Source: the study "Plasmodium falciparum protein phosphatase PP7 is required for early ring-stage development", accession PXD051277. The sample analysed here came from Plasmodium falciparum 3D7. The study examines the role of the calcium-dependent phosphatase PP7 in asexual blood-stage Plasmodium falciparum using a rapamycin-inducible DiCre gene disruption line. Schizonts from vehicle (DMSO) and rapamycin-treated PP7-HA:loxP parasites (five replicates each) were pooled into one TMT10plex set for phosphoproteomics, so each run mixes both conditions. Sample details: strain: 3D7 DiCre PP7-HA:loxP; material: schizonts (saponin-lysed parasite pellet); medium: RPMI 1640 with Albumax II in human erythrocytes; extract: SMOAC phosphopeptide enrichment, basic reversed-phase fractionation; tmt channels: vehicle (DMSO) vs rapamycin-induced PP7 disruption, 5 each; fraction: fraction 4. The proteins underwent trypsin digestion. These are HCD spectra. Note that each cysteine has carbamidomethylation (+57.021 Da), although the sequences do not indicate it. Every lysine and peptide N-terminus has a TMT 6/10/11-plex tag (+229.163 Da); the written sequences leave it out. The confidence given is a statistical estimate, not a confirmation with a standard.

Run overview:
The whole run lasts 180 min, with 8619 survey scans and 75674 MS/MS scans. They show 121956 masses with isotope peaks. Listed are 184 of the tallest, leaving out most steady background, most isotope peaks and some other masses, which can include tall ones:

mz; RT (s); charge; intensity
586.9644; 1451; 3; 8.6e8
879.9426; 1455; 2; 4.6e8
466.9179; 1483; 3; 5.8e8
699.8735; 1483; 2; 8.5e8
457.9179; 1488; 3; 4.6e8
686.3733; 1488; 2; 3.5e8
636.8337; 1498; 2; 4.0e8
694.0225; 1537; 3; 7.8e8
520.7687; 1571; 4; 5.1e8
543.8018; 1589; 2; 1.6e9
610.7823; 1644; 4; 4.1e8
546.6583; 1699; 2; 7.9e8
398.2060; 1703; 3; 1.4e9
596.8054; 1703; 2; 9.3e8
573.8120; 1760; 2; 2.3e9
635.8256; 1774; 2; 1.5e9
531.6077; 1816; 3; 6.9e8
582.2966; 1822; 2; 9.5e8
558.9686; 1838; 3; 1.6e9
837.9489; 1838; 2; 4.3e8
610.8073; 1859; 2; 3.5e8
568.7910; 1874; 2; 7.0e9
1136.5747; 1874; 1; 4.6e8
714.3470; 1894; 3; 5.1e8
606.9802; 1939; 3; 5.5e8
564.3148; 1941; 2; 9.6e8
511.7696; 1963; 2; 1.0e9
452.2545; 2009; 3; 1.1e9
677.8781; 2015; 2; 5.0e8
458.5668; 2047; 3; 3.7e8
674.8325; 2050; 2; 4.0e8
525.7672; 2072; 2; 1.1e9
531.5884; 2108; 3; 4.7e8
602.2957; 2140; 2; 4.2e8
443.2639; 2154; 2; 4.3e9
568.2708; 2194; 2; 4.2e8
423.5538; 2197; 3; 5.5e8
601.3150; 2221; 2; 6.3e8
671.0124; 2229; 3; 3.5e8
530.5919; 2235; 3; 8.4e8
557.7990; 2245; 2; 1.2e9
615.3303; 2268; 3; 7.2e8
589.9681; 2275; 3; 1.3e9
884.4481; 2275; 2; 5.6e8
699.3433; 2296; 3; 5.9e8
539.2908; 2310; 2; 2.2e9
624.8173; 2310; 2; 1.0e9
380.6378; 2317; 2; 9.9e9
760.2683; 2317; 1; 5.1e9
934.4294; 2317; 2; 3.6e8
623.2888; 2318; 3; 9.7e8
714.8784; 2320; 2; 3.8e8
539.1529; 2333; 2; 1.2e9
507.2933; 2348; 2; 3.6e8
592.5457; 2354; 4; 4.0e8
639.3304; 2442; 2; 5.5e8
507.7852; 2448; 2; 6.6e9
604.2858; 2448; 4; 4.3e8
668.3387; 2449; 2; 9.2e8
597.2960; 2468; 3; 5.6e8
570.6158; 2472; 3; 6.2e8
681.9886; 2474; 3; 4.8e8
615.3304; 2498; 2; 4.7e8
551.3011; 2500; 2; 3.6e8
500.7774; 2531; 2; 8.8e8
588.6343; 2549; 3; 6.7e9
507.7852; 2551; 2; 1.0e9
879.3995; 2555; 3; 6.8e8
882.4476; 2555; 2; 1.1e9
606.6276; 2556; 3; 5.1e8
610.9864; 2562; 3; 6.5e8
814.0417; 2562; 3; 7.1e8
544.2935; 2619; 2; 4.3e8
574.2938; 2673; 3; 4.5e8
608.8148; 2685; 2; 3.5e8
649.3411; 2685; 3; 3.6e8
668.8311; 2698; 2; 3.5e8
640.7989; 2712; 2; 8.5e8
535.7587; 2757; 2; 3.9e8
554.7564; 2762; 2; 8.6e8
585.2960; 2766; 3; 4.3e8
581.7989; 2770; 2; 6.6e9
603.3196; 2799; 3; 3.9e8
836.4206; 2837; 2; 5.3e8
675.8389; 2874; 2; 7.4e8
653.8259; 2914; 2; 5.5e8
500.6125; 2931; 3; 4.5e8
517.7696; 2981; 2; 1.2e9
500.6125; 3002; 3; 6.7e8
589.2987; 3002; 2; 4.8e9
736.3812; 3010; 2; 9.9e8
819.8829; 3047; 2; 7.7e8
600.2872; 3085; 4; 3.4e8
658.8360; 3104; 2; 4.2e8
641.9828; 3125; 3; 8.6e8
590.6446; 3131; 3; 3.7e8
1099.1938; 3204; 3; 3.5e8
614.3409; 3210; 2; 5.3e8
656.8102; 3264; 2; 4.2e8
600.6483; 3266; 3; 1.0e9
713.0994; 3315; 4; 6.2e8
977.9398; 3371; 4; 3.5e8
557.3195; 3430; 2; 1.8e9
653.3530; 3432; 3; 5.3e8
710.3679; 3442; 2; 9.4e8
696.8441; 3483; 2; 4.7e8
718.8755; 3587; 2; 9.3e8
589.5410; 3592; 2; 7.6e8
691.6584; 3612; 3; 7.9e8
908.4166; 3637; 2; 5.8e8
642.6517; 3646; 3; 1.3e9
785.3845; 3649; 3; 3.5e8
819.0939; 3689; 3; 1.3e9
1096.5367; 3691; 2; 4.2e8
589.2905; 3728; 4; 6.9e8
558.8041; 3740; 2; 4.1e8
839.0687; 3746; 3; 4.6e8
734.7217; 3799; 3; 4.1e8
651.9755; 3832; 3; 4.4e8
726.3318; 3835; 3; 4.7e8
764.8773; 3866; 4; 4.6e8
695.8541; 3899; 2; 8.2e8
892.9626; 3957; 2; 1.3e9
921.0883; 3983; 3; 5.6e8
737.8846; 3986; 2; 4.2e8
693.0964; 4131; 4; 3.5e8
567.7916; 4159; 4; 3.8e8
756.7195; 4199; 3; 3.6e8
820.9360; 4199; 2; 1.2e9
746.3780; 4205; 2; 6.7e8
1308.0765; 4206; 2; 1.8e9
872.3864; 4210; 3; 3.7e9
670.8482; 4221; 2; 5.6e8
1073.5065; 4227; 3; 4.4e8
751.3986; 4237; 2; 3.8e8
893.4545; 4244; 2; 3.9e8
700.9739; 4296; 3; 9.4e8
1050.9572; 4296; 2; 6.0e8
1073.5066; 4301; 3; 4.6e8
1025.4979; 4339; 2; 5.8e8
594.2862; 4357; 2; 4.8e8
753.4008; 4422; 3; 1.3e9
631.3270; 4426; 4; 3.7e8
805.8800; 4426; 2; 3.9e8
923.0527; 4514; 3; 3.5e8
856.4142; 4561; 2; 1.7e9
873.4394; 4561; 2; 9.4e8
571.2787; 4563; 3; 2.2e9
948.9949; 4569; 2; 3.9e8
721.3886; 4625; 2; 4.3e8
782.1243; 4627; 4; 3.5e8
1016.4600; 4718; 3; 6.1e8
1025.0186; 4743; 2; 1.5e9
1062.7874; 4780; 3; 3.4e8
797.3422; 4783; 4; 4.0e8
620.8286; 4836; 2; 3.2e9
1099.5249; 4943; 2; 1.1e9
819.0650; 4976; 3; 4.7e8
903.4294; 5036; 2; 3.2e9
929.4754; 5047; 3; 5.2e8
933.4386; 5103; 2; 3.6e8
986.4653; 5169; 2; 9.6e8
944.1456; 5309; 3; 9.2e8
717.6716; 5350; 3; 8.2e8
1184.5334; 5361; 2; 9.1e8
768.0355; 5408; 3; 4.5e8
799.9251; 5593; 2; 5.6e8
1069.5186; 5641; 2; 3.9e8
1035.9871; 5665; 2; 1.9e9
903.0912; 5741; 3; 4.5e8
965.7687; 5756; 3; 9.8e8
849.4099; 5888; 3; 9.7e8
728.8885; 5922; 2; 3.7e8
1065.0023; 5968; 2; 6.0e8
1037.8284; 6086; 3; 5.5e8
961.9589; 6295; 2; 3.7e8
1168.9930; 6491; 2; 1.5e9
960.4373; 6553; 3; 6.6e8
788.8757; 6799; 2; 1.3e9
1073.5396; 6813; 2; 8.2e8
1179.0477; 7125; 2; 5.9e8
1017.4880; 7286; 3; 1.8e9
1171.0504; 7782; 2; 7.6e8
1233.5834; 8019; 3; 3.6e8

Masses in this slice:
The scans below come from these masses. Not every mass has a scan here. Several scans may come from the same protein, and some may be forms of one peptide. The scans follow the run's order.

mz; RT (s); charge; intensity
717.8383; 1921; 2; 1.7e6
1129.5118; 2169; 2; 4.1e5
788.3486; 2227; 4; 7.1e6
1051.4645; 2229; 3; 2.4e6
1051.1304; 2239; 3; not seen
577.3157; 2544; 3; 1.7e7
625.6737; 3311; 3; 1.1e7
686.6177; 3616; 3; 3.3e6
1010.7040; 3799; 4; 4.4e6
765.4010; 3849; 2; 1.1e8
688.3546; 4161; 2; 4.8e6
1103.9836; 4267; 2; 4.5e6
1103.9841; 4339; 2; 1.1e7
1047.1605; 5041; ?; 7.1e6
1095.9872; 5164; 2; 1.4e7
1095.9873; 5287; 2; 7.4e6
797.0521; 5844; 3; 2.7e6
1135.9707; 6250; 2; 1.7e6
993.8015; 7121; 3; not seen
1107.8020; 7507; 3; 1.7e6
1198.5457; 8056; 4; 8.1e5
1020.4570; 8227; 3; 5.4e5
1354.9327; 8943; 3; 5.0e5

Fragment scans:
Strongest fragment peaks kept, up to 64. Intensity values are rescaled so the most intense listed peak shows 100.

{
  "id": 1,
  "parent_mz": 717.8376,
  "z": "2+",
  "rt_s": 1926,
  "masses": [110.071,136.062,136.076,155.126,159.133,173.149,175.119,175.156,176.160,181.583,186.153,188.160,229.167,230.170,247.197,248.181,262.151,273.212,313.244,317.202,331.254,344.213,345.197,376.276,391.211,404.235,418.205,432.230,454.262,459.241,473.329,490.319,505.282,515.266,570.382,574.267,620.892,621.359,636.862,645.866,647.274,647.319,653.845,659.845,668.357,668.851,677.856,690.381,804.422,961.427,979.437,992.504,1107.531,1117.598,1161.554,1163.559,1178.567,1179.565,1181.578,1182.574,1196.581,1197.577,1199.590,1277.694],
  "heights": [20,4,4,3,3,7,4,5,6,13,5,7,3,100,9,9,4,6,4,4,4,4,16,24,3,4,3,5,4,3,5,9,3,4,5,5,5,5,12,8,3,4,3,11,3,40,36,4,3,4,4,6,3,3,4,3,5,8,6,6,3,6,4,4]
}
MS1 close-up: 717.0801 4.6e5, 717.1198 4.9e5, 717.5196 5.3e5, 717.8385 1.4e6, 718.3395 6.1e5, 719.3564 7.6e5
Ion assignments:
376.276,y1+
490.319,y2+
621.359,y3+
345.197,b1+
432.230,b2+
647.319,b4+
690.381,y4-H3PO4+
804.422,y5-H3PO4+
992.504,y7-H3PO4+
515.266,b3-H2O+
961.427,b7-H3PO4+
317.202,a1+
404.235,a2+
505.282,a3+
668.851,precursor-H3PO4++
230.170,tag ion
Candidates, best first:
1. DSTNS(ph)MNK - 90%

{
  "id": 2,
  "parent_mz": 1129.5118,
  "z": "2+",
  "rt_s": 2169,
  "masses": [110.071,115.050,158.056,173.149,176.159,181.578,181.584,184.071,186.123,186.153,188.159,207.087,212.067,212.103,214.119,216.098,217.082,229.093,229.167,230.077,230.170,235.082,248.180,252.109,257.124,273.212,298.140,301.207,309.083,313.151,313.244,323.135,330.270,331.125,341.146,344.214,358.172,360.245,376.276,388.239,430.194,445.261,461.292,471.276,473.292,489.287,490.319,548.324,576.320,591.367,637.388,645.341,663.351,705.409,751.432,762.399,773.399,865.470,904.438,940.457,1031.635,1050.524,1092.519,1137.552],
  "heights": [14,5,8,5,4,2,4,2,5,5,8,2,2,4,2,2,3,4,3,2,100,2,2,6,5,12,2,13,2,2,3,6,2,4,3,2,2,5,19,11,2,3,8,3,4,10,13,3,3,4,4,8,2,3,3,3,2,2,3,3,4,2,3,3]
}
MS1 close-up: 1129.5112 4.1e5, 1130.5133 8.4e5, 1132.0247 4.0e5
Ion assignments:
376.276,y1+
490.319,y2+
591.367,y3+
705.409,y4+
1050.524,y7+
1137.552,y8+
301.207,b1+
388.239,b2+
489.287,b3+
576.320,b4+
663.351,b5+
940.457,b7+
473.292,y2-NH3+
471.276,b3-H2O+
645.341,b5-H2O+
273.212,a1+
360.245,a2+
461.292,a3+
548.324,a4+
230.170,tag ion
Candidates, best first:
1. ASTSSYNT(ph)SACNNTNK - 75%
2. ASTSSY(ph)NTSACNNTNK - 10%
3. ASTSSYNTS(ph)ACNNTNK - 10%
These differ only in where the modification sits.

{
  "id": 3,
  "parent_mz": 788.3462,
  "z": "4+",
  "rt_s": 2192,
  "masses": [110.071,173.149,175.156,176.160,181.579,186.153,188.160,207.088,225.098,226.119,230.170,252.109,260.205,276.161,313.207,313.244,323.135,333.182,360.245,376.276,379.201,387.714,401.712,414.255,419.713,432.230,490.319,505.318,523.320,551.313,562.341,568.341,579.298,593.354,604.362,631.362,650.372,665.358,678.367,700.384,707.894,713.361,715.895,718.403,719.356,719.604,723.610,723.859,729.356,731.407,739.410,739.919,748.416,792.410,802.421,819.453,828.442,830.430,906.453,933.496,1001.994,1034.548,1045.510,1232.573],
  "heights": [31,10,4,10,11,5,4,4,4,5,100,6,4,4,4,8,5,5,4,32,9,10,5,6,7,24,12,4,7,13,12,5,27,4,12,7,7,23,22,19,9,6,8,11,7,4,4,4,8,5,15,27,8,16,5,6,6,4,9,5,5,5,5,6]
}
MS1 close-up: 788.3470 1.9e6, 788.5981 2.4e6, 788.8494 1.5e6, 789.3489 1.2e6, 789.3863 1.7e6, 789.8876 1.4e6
Ion assignments:
376.276,y1+
505.318,y2+
562.341,y3+
729.356,b4+
631.362,y4-H3PO4+
718.403,y5-H3PO4+
414.255,b2-CH4SO+
551.313,b3-CH4SO+
665.358,b4-CH4SO+
802.421,b5-CH4SO+
110.071,imm H
230.170,tag ion
Candidates, best first:
1. M(ox)THNHS(ph)NNNNDNMKQSS(ph)GEK - 55%
2. M(ox)THNHSNNNNDNMKQS(ph)S(ph)GEK - 25%
3. M(ox)THNHS(ph)NNNNDNMKQS(ph)SGEK - 5%
4. other - 15%
These differ only in where the modification sits.

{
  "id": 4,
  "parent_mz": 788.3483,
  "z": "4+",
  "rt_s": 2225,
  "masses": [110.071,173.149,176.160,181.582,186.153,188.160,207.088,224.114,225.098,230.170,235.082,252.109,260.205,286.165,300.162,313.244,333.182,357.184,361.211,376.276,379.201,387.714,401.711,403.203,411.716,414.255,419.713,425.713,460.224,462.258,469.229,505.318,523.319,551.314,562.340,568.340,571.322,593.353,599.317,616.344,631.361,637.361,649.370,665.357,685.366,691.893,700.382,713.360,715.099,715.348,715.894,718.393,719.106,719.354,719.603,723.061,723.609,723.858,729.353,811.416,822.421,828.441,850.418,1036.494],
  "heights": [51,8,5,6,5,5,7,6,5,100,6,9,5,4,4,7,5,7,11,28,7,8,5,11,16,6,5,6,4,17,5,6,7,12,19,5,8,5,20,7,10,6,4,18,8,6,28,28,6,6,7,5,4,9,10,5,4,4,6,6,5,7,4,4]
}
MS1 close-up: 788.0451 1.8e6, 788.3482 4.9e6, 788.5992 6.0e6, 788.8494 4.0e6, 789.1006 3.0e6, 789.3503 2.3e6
Ion assignments:
376.276,y1+
505.318,y2+
562.340,y3+
649.370,y4+
361.211,b1+
462.258,b2+
599.317,b3+
300.162,b3++
713.360,b4+
357.184,b4++
850.418,b5+
425.713,b5++
631.361,y4-H2O+
718.393,y5-H3PO4+
460.224,b6-H3PO4++
571.322,a3+
685.366,a4+
822.421,a5+
110.071,imm H
230.170,tag ion
Candidates, best first:
1. MTHNHS(ph)NNNNDNM(ox)KQS(ph)SGEK - 60%
2. MTHNHS(ph)NNNNDNM(ox)KQSS(ph)GEK - 30%
These differ only in where the modification sits.

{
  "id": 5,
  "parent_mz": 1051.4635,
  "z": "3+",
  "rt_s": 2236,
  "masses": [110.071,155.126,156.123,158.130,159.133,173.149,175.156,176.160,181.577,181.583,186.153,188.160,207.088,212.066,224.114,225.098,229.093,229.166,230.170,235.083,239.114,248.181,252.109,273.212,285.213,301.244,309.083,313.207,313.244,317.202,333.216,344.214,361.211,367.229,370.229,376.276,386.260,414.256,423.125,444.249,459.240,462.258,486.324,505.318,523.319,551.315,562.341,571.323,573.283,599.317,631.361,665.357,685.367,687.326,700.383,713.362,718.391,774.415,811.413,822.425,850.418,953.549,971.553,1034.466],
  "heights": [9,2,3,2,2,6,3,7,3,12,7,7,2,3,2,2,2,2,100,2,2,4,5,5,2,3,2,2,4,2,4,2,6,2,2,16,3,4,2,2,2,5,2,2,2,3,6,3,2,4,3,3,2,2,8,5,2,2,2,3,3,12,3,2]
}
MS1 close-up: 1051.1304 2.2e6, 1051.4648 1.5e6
Ion assignments:
376.276,y1+
505.318,y2+
562.341,y3+
361.211,b1+
462.258,b2+
599.317,b3+
713.362,b4+
850.418,b5+
631.361,y4-H3PO4+
718.391,y5-H3PO4+
444.249,b2-H2O+
333.216,a1+
571.323,a3+
685.367,a4+
822.425,a5+
110.071,imm H
230.170,tag ion
Candidates, best first:
1. MTHNHS(ph)NNNNDNM(ox)KQSS(ph)GEK as its M+2 isotope - 65%
2. MTHNHS(ph)NNNNDNM(ox)KQS(ph)SGEK as its M+2 isotope - 20%
3. MTHNHSNNNNDNM(ox)KQS(ph)S(ph)GEK as its M+2 isotope - 5%
These differ only in where the modification sits.

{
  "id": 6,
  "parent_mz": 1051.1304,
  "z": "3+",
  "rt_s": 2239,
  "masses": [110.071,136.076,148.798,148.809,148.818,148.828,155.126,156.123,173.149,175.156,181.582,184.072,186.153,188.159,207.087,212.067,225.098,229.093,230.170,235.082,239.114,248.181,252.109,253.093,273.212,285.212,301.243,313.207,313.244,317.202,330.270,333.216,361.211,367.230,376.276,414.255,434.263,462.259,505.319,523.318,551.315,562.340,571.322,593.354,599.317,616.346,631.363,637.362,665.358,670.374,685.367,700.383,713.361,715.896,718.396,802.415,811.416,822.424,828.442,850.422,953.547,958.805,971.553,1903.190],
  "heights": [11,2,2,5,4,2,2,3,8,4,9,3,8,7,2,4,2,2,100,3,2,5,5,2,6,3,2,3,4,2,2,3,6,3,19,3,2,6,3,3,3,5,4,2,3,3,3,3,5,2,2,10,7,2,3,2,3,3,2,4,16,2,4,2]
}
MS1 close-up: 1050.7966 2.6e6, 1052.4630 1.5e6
Ion assignments:
376.276,y1+
505.319,y2+
562.340,y3+
361.211,b1+
462.259,b2+
599.317,b3+
713.361,b4+
850.422,b5+
631.363,y4-H3PO4+
718.396,y5-H3PO4+
333.216,a1+
434.263,a2+
571.322,a3+
685.367,a4+
822.424,a5+
110.071,imm H
230.170,tag ion
Candidates, best first:
1. MTHNHS(ph)NNNNDNM(ox)KQSS(ph)GEK as its M+1 isotope - 75%
2. MTHNHS(ph)NNNNDNM(ox)KQS(ph)SGEK as its M+1 isotope - 20%
These differ only in where the modification sits.

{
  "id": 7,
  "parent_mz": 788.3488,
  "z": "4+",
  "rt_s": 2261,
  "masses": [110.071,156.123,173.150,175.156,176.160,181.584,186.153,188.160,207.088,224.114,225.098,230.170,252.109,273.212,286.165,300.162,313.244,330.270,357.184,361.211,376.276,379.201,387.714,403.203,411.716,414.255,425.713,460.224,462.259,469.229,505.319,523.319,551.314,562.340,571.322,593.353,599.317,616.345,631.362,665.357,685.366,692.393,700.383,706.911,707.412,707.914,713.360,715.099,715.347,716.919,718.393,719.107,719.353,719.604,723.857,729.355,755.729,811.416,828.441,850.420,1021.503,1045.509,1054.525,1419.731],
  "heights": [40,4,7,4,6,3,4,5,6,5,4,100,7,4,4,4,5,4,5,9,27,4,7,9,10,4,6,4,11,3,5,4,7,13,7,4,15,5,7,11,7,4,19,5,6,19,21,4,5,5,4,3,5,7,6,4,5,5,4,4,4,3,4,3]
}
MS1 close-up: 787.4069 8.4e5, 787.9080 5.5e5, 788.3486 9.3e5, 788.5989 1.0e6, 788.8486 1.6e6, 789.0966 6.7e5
Ion assignments:
376.276,y1+
505.319,y2+
562.340,y3+
361.211,b1+
462.259,b2+
599.317,b3+
300.162,b3++
713.360,b4+
357.184,b4++
850.420,b5+
425.713,b5++
631.362,y4-H3PO4+
718.393,y5-H3PO4+
460.224,b6-H3PO4++
571.322,a3+
685.366,a4+
110.071,imm H
230.170,tag ion
Candidates, best first:
1. MTHNHS(ph)NNNNDNM(ox)KQSS(ph)GEK - 80%
2. MTHNHS(ph)NNNNDNM(ox)KQS(ph)SGEK - 10%
3. MTHNHSNNNNDNM(ox)KQS(ph)S(ph)GEK - 10%
These differ only in where the modification sits.

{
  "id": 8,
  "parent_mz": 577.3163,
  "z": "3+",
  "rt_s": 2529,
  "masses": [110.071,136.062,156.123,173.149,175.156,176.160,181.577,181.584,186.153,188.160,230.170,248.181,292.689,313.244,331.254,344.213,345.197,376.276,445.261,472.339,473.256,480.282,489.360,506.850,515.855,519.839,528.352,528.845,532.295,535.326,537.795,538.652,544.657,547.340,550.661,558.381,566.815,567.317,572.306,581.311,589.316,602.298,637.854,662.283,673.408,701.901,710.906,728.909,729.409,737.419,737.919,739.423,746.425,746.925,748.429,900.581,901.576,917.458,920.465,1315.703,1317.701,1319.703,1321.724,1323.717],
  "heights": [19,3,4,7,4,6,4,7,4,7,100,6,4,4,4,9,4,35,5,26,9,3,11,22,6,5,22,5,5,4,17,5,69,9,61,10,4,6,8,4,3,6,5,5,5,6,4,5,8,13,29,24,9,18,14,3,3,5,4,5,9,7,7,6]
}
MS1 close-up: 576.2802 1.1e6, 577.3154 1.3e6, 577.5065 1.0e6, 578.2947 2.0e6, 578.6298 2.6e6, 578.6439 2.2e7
Ion assignments:
376.276,y1+
489.360,y2+
344.213,b1+
473.256,b2+
602.298,b3+
480.282,b4++
537.795,b5++
558.381,y3-H3PO4+
673.408,y4-H3PO4+
572.306,b6-H3PO4++
445.261,a2+
544.657,precursor-H3PO4+++
230.170,tag ion
Candidates, best first:
1. NEEKDS(ph)IK - 99%

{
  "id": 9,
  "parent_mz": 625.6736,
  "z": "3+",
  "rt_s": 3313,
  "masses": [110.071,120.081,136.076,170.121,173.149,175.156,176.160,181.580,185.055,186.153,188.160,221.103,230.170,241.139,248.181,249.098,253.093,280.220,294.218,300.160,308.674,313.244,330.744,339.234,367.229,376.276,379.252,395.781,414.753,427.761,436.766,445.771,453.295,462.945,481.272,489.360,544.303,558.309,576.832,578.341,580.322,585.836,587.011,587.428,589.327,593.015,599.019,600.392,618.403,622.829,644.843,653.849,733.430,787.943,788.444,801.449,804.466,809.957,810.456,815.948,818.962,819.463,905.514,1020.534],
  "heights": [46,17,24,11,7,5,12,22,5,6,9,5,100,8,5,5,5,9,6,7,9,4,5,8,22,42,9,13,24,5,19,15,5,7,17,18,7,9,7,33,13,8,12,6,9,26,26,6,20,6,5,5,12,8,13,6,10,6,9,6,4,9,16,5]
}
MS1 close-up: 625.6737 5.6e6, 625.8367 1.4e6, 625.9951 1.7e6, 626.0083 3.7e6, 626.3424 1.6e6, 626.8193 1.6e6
Ion assignments:
376.276,y1+
489.360,y2+
618.403,y3+
733.430,y4+
804.466,y5+
905.514,y6+
1020.534,y7+
587.428,b1+
294.218,b1++
600.392,y3-H2O+
379.252,b3-H3PO4++
436.766,b4-H3PO4++
580.322,b7-H3PO4++
644.843,b8-H3PO4++
593.015,precursor-H3PO4+++
230.170,tag ion
Candidates, best first:
1. KTS(ph)DTADELK - 80%
2. KT(ph)SDTADELK - 15%
These differ only in where the modification sits.

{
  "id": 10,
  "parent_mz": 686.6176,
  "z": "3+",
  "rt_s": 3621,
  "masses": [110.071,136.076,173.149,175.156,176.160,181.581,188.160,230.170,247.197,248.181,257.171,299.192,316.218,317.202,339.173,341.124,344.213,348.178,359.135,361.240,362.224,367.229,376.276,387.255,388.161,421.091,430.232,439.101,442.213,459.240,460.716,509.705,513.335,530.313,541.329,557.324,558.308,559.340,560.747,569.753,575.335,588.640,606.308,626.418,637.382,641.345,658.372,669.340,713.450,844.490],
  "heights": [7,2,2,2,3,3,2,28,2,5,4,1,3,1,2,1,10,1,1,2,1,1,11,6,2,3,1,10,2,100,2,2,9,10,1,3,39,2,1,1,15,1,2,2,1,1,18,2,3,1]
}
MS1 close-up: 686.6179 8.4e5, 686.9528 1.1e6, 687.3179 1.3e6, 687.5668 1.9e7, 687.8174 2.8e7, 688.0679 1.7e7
Ion assignments:
376.276,y1+
513.335,y2+
257.171,y2++
626.418,y3+
713.450,y4+
844.490,y5+
317.202,b1+
430.232,b2-H2O+
110.071,imm H
230.170,tag ion
Candidates, best first:
1. SMS(ph)S(ph)HT(ph)NMSIHK - 35%
2. S(ph)MS(ph)S(ph)HTNMSIHK - 15%
3. S(ph)MS(ph)SHT(ph)NMSIHK - 15%
4. S(ph)MSS(ph)HT(ph)NMSIHK - 15%
5. other - 20%
These differ only in where the modification sits.

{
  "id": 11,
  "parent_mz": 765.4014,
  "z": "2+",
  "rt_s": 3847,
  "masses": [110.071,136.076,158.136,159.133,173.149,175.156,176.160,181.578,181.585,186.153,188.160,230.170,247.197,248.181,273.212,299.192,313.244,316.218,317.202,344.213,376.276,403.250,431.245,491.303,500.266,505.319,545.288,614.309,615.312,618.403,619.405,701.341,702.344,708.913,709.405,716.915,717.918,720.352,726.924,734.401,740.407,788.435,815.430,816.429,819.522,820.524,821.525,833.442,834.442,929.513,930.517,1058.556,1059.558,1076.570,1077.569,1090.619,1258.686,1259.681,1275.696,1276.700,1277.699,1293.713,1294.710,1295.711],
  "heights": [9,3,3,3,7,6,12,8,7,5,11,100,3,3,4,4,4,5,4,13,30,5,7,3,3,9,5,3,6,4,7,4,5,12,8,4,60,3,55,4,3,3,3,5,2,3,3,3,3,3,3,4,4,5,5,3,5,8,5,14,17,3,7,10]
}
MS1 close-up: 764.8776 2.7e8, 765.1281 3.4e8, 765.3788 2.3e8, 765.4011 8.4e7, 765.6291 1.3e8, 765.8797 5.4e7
Ion assignments:
376.276,y1+
505.319,y2+
618.403,y3+
344.213,b1+
431.245,b2+
545.288,b3+
614.309,b4-H3PO4+
701.341,b5-H3PO4+
316.218,a1+
403.250,a2+
230.170,tag ion
Candidates, best first:
1. NSNS(ph)SILEK - 55%
2. NSNSS(ph)ILEK - 35%
These differ only in where the modification sits.

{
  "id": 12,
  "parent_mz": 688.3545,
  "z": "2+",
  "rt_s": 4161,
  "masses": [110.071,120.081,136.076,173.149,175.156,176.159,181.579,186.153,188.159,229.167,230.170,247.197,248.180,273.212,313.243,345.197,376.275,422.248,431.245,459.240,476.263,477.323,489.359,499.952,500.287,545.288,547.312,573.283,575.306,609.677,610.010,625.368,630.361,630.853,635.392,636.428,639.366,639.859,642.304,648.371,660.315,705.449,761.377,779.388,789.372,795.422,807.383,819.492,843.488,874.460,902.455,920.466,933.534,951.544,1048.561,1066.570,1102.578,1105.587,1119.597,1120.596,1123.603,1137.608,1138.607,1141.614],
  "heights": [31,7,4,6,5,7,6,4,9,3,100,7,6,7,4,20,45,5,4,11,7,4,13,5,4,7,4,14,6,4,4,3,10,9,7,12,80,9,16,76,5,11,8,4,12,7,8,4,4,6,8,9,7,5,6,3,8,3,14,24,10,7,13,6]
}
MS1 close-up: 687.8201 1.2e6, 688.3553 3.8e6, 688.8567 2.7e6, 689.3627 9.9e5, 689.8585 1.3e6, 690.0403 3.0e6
Ion assignments:
376.275,y1+
489.359,y2+
636.428,y3+
345.197,b1+
459.240,b2+
573.283,b3+
705.449,y4-H3PO4+
819.492,y5-H3PO4+
933.534,y6-H3PO4+
642.304,b4-H3PO4+
789.372,b5-H3PO4+
902.455,b6-H3PO4+
431.245,a2+
545.288,a3+
639.366,precursor-H3PO4++
120.081,imm F
230.170,tag ion
Candidates, best first:
1. DNNS(ph)FLK - 90%

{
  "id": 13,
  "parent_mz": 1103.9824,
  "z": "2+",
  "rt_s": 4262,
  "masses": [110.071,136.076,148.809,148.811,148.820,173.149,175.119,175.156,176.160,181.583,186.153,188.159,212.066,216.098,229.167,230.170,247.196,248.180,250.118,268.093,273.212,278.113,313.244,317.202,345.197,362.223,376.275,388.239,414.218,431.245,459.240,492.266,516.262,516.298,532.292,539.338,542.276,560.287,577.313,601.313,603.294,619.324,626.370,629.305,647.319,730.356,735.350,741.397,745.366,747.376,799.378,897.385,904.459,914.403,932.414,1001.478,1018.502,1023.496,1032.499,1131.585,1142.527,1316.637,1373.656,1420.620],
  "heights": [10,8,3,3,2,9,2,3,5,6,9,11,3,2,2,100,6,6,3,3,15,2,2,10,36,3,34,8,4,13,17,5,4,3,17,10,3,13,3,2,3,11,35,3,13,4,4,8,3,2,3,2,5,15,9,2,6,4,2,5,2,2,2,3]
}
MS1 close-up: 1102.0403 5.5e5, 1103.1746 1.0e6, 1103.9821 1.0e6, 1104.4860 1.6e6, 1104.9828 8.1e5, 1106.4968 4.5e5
Ion assignments:
376.275,y1+
539.338,y2+
626.370,y3+
741.397,y4+
904.459,y5+
1018.502,y6+
1131.585,y7+
345.197,b1+
459.240,b2+
560.287,b3+
647.319,b4+
1001.478,y6-NH3+
542.276,b3-H2O+
629.305,b4-H2O+
730.356,b5-CH4SO+
317.202,a1+
431.245,a2+
532.292,a3+
619.324,a4+
216.098,int NT
250.118,int NY-CO
278.113,int NY
136.076,imm Y
230.170,tag ion
Candidates, best first:
1. DNTSM(ox)S(ph)DINYDSYK - 95%

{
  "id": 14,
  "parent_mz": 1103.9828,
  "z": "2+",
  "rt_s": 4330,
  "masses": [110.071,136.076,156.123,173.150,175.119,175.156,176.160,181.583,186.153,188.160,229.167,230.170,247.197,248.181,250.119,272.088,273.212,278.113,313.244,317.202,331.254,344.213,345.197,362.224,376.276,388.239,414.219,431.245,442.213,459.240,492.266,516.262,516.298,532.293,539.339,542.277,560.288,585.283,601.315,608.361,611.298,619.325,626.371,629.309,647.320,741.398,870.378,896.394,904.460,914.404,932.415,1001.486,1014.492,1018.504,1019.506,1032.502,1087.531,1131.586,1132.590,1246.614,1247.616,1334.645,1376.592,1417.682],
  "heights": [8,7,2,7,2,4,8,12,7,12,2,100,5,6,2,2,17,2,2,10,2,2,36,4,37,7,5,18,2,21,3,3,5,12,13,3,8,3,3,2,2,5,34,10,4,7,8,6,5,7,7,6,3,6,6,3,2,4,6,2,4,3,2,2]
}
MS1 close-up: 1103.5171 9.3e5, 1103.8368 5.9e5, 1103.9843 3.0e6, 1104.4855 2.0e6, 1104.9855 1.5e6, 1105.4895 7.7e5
Same precursor as scan 13. Shared peaks include that scan's b4+, y1+, y2+, y3+, y4+, y5+, y6+ and y7+.
Ion assignments:
376.276,y1+
539.339,y2+
626.371,y3+
741.398,y4+
904.460,y5+
1018.504,y6+
1131.586,y7+
1246.614,y8+
345.197,b1+
459.240,b2+
560.288,b3+
647.320,b4+
608.361,y3-H2O+
1001.486,y6-NH3+
442.213,b2-NH3+
542.277,b3-H2O+
629.309,b4-H2O+
317.202,a1+
431.245,a2+
532.293,a3+
619.325,a4+
250.119,int NY-CO
278.113,int NY
136.076,imm Y
230.170,tag ion
1019.506,y6+ iso1
1247.616,y8+ iso1
Candidates, best first:
1. DNTSM(ox)S(ph)DINYDSYK - 95%
2. DNTS(ph)M(ox)SDINYDSYK - 5%
These differ only in where the modification sits.

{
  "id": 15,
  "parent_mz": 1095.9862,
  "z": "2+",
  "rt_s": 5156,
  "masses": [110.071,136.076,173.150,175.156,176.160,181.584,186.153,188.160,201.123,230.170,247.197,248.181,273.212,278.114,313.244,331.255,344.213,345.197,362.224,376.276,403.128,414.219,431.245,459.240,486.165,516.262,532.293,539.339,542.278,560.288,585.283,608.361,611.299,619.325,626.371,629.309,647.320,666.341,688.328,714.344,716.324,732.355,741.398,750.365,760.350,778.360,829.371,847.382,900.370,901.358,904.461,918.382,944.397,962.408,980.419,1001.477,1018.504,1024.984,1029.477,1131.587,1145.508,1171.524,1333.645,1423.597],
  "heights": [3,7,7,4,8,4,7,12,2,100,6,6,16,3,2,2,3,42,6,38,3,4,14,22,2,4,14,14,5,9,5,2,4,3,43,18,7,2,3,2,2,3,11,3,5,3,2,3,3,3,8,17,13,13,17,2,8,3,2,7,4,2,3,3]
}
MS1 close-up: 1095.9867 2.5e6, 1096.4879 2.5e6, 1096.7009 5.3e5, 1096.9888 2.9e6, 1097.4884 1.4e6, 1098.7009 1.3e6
Against scan 13, this peptide measures about 15.99 Da lighter. Shared peaks include scan 13's b4+, y1+, y2+, y3+, y4+, y5+, y6+ and y7+.
Ion assignments:
376.276,y1+
539.339,y2+
626.371,y3+
741.398,y4+
904.461,y5+
1018.504,y6+
1131.587,y7+
345.197,b1+
459.240,b2+
560.288,b3+
647.320,b4+
778.360,b5+
608.361,y3-H2O+
1001.477,y6-NH3+
542.278,b3-H2O+
629.309,b4-H2O+
760.350,b5-H2O+
847.382,b6-H3PO4+
962.408,b7-H3PO4+
431.245,a2+
532.293,a3+
619.325,a4+
750.365,a5+
278.114,int NY
136.076,imm Y
230.170,tag ion
Candidates, best first:
1. DNTSMS(ph)DINYDSYK - 95%

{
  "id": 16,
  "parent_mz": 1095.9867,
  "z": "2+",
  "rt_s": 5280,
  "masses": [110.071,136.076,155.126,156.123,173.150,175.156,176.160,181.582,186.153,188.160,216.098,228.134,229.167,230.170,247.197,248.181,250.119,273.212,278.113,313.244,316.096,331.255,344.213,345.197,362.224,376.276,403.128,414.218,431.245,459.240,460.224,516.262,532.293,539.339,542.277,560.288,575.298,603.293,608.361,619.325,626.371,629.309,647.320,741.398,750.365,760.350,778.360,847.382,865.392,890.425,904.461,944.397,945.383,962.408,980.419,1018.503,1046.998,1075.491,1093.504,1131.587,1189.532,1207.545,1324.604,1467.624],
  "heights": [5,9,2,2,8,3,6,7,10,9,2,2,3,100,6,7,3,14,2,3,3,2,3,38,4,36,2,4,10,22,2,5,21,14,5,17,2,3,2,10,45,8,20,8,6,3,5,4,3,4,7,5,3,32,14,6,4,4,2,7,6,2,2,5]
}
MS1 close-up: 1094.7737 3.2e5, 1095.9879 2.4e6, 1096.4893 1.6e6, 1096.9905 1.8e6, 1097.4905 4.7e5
The same precursor as scan 15, but 2 min later. The peaks in common include that scan's b5+, y1+, y2+, y3+, y4+, y5+, y6+ and y7+.
Ion assignments:
376.276,y1+
539.339,y2+
626.371,y3+
741.398,y4+
904.461,y5+
1018.503,y6+
1131.587,y7+
345.197,b1+
459.240,b2+
560.288,b3+
647.320,b4+
778.360,b5+
608.361,y3-H2O+
542.277,b3-H2O+
629.309,b4-H2O+
760.350,b5-H2O+
847.382,b6-H3PO4+
962.408,b7-H3PO4+
1075.491,b8-H3PO4+
1189.532,b9-H3PO4+
1467.624,b11-H3PO4+
431.245,a2+
532.293,a3+
619.325,a4+
750.365,a5+
1046.998,precursor-H3PO4++
216.098,int NT
228.134,int IN
250.119,int NY-CO
278.113,int NY
136.076,imm Y
230.170,tag ion
Candidates, best first:
1. DNTSMS(ph)DINYDSYK - 99%

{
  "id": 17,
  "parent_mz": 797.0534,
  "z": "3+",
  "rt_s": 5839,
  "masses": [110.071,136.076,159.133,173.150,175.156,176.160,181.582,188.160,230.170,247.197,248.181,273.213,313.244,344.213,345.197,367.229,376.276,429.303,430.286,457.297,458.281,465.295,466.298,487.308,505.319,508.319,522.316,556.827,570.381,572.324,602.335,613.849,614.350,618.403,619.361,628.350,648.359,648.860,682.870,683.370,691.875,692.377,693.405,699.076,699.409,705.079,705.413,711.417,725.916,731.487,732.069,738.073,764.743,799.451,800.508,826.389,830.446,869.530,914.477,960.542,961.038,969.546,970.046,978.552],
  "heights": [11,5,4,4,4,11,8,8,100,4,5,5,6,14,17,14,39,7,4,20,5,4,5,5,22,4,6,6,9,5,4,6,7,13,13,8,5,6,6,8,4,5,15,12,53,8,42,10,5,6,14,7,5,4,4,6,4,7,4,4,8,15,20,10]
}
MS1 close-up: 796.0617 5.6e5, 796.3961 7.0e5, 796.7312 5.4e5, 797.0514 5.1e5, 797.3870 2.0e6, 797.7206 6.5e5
Ion assignments:
376.276,y1+
505.319,y2+
618.403,y3+
731.487,y4+
345.197,b1+
458.281,b2+
572.324,b3+
465.295,b4++
522.316,b5++
487.308,y2-H2O+
800.508,y5-H3PO4+
556.827,b6-H3PO4++
613.849,b7-H3PO4++
430.286,a2+
230.170,tag ion
614.350,b7-H3PO4++ iso1
Candidates, best first:
1. DLNKNS(ph)NS(ph)S(ph)ILEK - 99%

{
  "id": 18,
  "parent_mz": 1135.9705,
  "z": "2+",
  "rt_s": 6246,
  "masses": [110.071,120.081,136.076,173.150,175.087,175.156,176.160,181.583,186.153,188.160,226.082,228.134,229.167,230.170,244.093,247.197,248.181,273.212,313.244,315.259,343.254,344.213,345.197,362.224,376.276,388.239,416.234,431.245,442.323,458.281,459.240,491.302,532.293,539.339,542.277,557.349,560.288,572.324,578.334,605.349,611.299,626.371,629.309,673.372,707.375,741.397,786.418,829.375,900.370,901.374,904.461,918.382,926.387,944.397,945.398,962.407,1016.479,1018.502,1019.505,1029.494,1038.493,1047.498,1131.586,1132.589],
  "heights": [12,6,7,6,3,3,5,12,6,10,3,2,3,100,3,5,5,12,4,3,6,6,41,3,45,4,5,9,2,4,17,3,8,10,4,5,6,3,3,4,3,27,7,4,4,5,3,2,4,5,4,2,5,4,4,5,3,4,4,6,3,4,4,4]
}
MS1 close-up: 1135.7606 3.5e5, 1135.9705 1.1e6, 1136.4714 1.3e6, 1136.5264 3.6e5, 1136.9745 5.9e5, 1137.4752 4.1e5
Compared with scan 16, the neutral mass is about 79.97 Da heavier. Shared peaks include that scan's b3+, y1+, y2+, y3+, y4+, y5+, y6+ and y7+.
Ion assignments:
376.276,y1+
539.339,y2+
626.371,y3+
741.397,y4+
904.461,y5+
1018.502,y6+
1131.586,y7+
345.197,b1+
459.240,b2+
560.288,b3+
542.277,b3-H2O+
629.309,b4-H3PO4+
431.245,a2+
532.293,a3+
136.076,imm Y
230.170,tag ion
1019.505,y6+ iso1
1132.589,y7+ iso1
Candidates, best first:
1. DNTS(ph)MS(ph)DINYDSYK - 95%
Looks chimeric with: LVDNDEGGFEEAHHENFSSEVSNSELNENEFVESDK (4+, m/z 1136.02): b2+ 442.323, y2+ 491.302, b3+ 557.349, y3+ 578.334, y4+ 707.375, b5+ 786.418

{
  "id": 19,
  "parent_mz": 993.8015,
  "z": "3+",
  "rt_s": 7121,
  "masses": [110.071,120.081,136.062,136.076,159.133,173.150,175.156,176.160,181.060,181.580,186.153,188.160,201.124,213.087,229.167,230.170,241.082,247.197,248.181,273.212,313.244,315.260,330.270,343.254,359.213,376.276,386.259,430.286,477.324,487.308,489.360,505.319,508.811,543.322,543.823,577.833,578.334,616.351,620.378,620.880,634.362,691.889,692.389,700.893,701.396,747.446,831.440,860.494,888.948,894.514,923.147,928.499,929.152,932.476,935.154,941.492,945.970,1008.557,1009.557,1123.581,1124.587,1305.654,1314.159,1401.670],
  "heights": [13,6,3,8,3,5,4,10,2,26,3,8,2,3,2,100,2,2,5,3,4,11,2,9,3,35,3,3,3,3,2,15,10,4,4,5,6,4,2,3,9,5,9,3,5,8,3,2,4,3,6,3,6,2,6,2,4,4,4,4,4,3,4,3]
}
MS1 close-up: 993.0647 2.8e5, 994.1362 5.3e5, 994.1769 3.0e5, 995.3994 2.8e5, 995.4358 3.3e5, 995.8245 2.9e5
Ion assignments:
376.276,y1+
505.319,y2+
634.362,y3+
747.446,y4+
894.514,y5+
1008.557,y6+
1123.581,y7+
343.254,b1+
430.286,b2+
508.811,b5++
487.308,y2-H2O+
616.351,y3-H2O+
543.322,b6-H3PO4++
700.893,b9-H3PO4++
315.260,a1+
120.081,imm F
136.076,imm Y
230.170,tag ion
543.823,b6-H3PO4++ iso1
1009.557,y6+ iso1
1124.587,y7+ iso1
Candidates, best first:
1. ISNKDS(ph)SLDY(ph)DDNFLEEK - 55%
2. ISNKDS(ph)S(ph)LDYDDNFLEEK - 35%
3. ISNKDSS(ph)LDY(ph)DDNFLEEK - 5%
These differ only in where the modification sits.

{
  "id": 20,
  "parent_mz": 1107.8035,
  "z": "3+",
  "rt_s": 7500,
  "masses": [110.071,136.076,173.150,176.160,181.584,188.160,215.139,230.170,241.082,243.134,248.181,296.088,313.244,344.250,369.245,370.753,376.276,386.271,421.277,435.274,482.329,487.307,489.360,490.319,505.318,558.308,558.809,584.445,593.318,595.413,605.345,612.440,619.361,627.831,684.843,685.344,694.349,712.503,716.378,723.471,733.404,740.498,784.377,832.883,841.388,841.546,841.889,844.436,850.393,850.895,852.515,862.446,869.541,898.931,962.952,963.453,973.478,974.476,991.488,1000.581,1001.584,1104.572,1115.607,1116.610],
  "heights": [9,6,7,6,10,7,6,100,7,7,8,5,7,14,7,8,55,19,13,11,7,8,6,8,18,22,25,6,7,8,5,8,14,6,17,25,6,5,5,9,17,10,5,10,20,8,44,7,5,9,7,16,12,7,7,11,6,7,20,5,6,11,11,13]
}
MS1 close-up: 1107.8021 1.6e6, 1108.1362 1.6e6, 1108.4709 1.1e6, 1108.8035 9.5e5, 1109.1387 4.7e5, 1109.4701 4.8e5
Ion assignments:
376.276,y1+
505.318,y2+
619.361,y3+
733.404,y4+
862.446,y5+
991.488,y6+
1104.572,y7+
386.271,b1+
612.440,b3+
740.498,b4+
370.753,b4++
869.541,b5+
435.274,b5++
1000.581,b6+
1115.607,b7+
558.308,b7++
487.307,y2-H2O+
716.378,y4-NH3+
844.436,y5-H2O+
973.478,y6-H2O+
482.329,b2-NH3+
595.413,b3-NH3+
723.471,b4-NH3+
852.515,b5-NH3+
584.445,a3+
712.503,a4+
841.546,a5+
215.139,int LE-CO
243.134,int LE
230.170,tag ion
558.809,b7++ iso1
974.476,y6-H2O+ iso1
1001.584,b6+ iso1
1116.610,b7+ iso1
Candidates, best first:
1. RILQEMDS(ph)S(ph)DES(ph)DLEIEENNEK - 85%
2. other - 15%

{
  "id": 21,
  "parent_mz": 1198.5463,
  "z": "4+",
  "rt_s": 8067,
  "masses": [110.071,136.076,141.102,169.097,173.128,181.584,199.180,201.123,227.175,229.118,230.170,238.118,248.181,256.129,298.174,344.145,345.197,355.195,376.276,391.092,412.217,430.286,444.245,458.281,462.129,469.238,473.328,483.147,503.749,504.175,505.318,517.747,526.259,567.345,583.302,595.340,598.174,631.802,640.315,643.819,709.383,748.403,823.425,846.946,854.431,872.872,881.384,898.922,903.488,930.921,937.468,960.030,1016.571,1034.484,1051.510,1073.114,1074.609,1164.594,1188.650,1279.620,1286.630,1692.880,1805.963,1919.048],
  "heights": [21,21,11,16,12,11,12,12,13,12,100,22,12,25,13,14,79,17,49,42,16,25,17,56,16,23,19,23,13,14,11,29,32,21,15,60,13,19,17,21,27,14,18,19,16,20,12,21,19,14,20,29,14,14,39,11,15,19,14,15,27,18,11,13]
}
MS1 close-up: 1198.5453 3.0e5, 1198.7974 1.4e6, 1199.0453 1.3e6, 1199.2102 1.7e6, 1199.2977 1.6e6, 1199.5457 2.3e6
Ion assignments:
376.276,y1+
505.318,y2+
748.403,y4+
1074.609,y7+
1188.650,y8+
1692.880,y12+
846.946,y12++
1805.963,y13+
903.488,y13++
1919.048,y14+
960.030,y14++
1016.571,y15++
1073.114,y16++
345.197,b1+
458.281,b2+
595.340,b3+
298.174,b3++
709.383,b4+
355.195,b4++
823.425,b5+
412.217,b5++
937.468,b6+
469.238,b6++
1051.510,b7+
526.259,b7++
1164.594,b8+
1279.620,b9+
640.315,b9++
444.245,y5-NH3++
1034.484,b7-NH3+
517.747,b7-NH3++
631.802,b9-NH3++
430.286,a2+
567.345,a3+
199.180,int LI-CO
201.123,int ID-CO
227.175,int LI
229.118,int ID
344.145,int DVE
391.092,int CDD
462.129,int ACDD
504.175,int CDDL
110.071,imm H
136.076,imm Y
230.170,tag ion
Candidates, best first:
1. DIHNNNNIDS(ph)S(ph)DNDVEACDDLILINYNINGLRNEEK - 99%

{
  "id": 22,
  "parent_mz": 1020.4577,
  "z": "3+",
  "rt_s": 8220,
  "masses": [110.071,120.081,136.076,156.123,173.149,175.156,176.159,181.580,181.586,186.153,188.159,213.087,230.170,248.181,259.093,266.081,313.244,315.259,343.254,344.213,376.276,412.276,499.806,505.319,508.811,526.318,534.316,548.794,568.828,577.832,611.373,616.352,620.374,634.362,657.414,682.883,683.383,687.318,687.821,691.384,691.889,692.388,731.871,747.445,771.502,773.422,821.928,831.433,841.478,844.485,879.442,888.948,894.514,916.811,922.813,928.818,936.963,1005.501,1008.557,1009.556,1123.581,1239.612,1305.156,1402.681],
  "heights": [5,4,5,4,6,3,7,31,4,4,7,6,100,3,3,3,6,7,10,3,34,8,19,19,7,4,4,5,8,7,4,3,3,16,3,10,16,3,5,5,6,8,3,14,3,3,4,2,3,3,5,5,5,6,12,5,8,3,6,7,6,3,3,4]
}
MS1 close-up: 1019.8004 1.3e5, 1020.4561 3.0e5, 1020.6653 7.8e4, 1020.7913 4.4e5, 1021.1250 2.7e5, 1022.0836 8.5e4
Ion assignments:
376.276,y1+
505.319,y2+
634.362,y3+
747.445,y4+
894.514,y5+
1008.557,y6+
1123.581,y7+
343.254,b1+
548.794,b5++
616.352,y3-H2O+
412.276,b2-H3PO4+
526.318,b3-H3PO4+
499.806,b5-H3PO4++
315.259,a1+
120.081,imm F
136.076,imm Y
230.170,tag ion
1009.556,y6+ iso1
Candidates, best first:
1. IS(ph)NKDS(ph)S(ph)LDYDDNFLEEK - 45%
2. IS(ph)NKDS(ph)SLDY(ph)DDNFLEEK - 25%
3. IS(ph)NKDSS(ph)LDY(ph)DDNFLEEK - 25%
These differ only in where the modification sits.

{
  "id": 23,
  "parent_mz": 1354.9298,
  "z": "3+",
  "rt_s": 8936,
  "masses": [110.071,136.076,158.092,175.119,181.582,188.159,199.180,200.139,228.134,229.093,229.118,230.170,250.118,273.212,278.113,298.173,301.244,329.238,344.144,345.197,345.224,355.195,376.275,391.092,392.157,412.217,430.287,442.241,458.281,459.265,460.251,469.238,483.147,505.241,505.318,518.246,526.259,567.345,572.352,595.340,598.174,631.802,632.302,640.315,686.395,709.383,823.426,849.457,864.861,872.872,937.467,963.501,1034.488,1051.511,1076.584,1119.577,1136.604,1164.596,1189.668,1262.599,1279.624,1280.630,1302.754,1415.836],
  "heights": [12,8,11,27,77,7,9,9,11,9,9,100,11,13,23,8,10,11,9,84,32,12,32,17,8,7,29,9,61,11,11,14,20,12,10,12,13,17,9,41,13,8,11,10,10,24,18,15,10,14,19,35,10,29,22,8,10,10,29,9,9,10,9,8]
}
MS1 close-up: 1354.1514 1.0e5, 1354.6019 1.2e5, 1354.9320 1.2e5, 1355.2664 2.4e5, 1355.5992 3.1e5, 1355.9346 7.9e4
Ion assignments:
175.119,y1+
345.224,y3+
459.265,y4+
572.352,y5+
686.395,y6+
849.457,y7+
963.501,y8+
1076.584,y9+
1189.668,y10+
1302.754,y11+
1415.836,y12+
345.197,b1+
458.281,b2+
595.340,b3+
298.173,b3++
709.383,b4+
355.195,b4++
823.426,b5+
412.217,b5++
937.467,b6+
469.238,b6++
1051.511,b7+
526.259,b7++
1164.596,b8+
1279.624,b9+
640.315,b9++
158.092,y1-NH3+
442.241,y4-NH3+
1034.488,b7-NH3+
1262.599,b9-NH3+
631.802,b9-NH3++
430.287,a2+
567.345,a3+
1136.604,a8+
200.139,int NI-CO
228.134,int NI
229.093,int NN
229.118,int ID
250.118,int NY-CO
278.113,int NY
344.144,int DVE
391.092,int CDD
392.157,int NYN
505.241,int INYN
110.071,imm H
136.076,imm Y
230.170,tag ion
632.302,b9-NH3++ iso1
1280.630,b9+ iso1
Candidates, best first:
1. DIHNNNNIDS(ph)S(ph)DNDVEACDDLILINYNINGLR as its M+1 isotope - 95%
2. DIHNNNNIDS(ph)S(ph)DN(deam)DVEACDDLILINYNINGLR - 5%
The 1 Da shift has two readings: isotope or deamidation.

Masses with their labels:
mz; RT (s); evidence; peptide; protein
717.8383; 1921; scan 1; DSTNS(ph)MNK; phosphoinositide 5-phosphatase (Q8IC15)
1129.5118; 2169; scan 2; ASTSSYNT(ph)SACNNTNK (site uncertain); phosphoinositide 5-phosphatase (Q8IC15)
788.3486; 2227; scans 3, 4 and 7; MTHNHS(ph)NNNNDNM(ox)KQSS(ph)GEK (site uncertain); phosphoinositide 5-phosphatase (Q8IC15)
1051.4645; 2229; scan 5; MTHNHS(ph)NNNNDNM(ox)KQSS(ph)GEK as its M+2 isotope (site uncertain); phosphoinositide 5-phosphatase (Q8IC15)
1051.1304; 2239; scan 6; MTHNHS(ph)NNNNDNM(ox)KQSS(ph)GEK as its M+1 isotope (site uncertain); phosphoinositide 5-phosphatase (Q8IC15)
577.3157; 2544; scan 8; NEEKDS(ph)IK; LEM3/CDC50 family protein, putative (A0A143ZVJ8)
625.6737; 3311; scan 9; KTS(ph)DTADELK (site uncertain); phosphoinositide 5-phosphatase (Q8IC15)
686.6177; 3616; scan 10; SMS(ph)S(ph)HT(ph)NMSIHK (only a guess); phosphoinositide 5-phosphatase (Q8IC15), if the peptide is right
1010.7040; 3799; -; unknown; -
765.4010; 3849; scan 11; NSNS(ph)SILEK (site uncertain); LEM3/CDC50 family protein, putative (A0A143ZVJ8)
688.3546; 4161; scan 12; DNNS(ph)FLK; phosphoinositide 5-phosphatase (Q8IC15)
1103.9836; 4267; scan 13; DNTSM(ox)S(ph)DINYDSYK; phosphoinositide 5-phosphatase (Q8IC15)
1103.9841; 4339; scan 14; DNTSM(ox)S(ph)DINYDSYK (site uncertain); phosphoinositide 5-phosphatase (Q8IC15)
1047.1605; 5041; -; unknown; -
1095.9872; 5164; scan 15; DNTSMS(ph)DINYDSYK; phosphoinositide 5-phosphatase (Q8IC15)
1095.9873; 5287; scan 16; DNTSMS(ph)DINYDSYK; phosphoinositide 5-phosphatase (Q8IC15)
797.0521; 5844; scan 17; DLNKNS(ph)NS(ph)S(ph)ILEK; LEM3/CDC50 family protein, putative (A0A143ZVJ8)
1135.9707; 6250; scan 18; DNTS(ph)MS(ph)DINYDSYK; phosphoinositide 5-phosphatase (Q8IC15)
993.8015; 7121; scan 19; ISNKDS(ph)SLDY(ph)DDNFLEEK (site uncertain); LEM3/CDC50 family protein, putative (A0A143ZVJ8)
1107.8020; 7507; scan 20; RILQEMDS(ph)S(ph)DES(ph)DLEIEENNEK; phosphoinositide 5-phosphatase (Q8IC15)
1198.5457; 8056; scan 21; DIHNNNNIDS(ph)S(ph)DNDVEACDDLILINYNINGLRNEEK; LEM3/CDC50 family protein, putative (A0A143ZVJ8)
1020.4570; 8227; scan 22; IS(ph)NKDS(ph)S(ph)LDYDDNFLEEK (site uncertain); LEM3/CDC50 family protein, putative (A0A143ZVJ8)
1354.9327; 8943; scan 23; DIHNNNNIDS(ph)S(ph)DNDVEACDDLILINYNINGLR as its M+1 isotope; LEM3/CDC50 family protein, putative (A0A143ZVJ8)

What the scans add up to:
- Scans 1, 2, 3, 4, 5, 6, 7, 9, 12, 13, 14, 15, 16, 18 and 20: 7 peptides of phosphoinositide 5-phosphatase (PF3D7_0705500, Q8IC15). These scans cover residues 323-329, 333-348, 443-462, 875-888, 1377-1386, 1524-1531 and 1659-1680 of its 2814 residues. Scan 10 may belong here too.
- Scans 8, 11, 17, 19, 21, 22 and 23: 6 peptides of LEM3/CDC50 family protein, putative (PF3D7_0719500, A0A143ZVJ8). These scans cover residues 19-58, 81-98 and 139-151 of its 471 residues.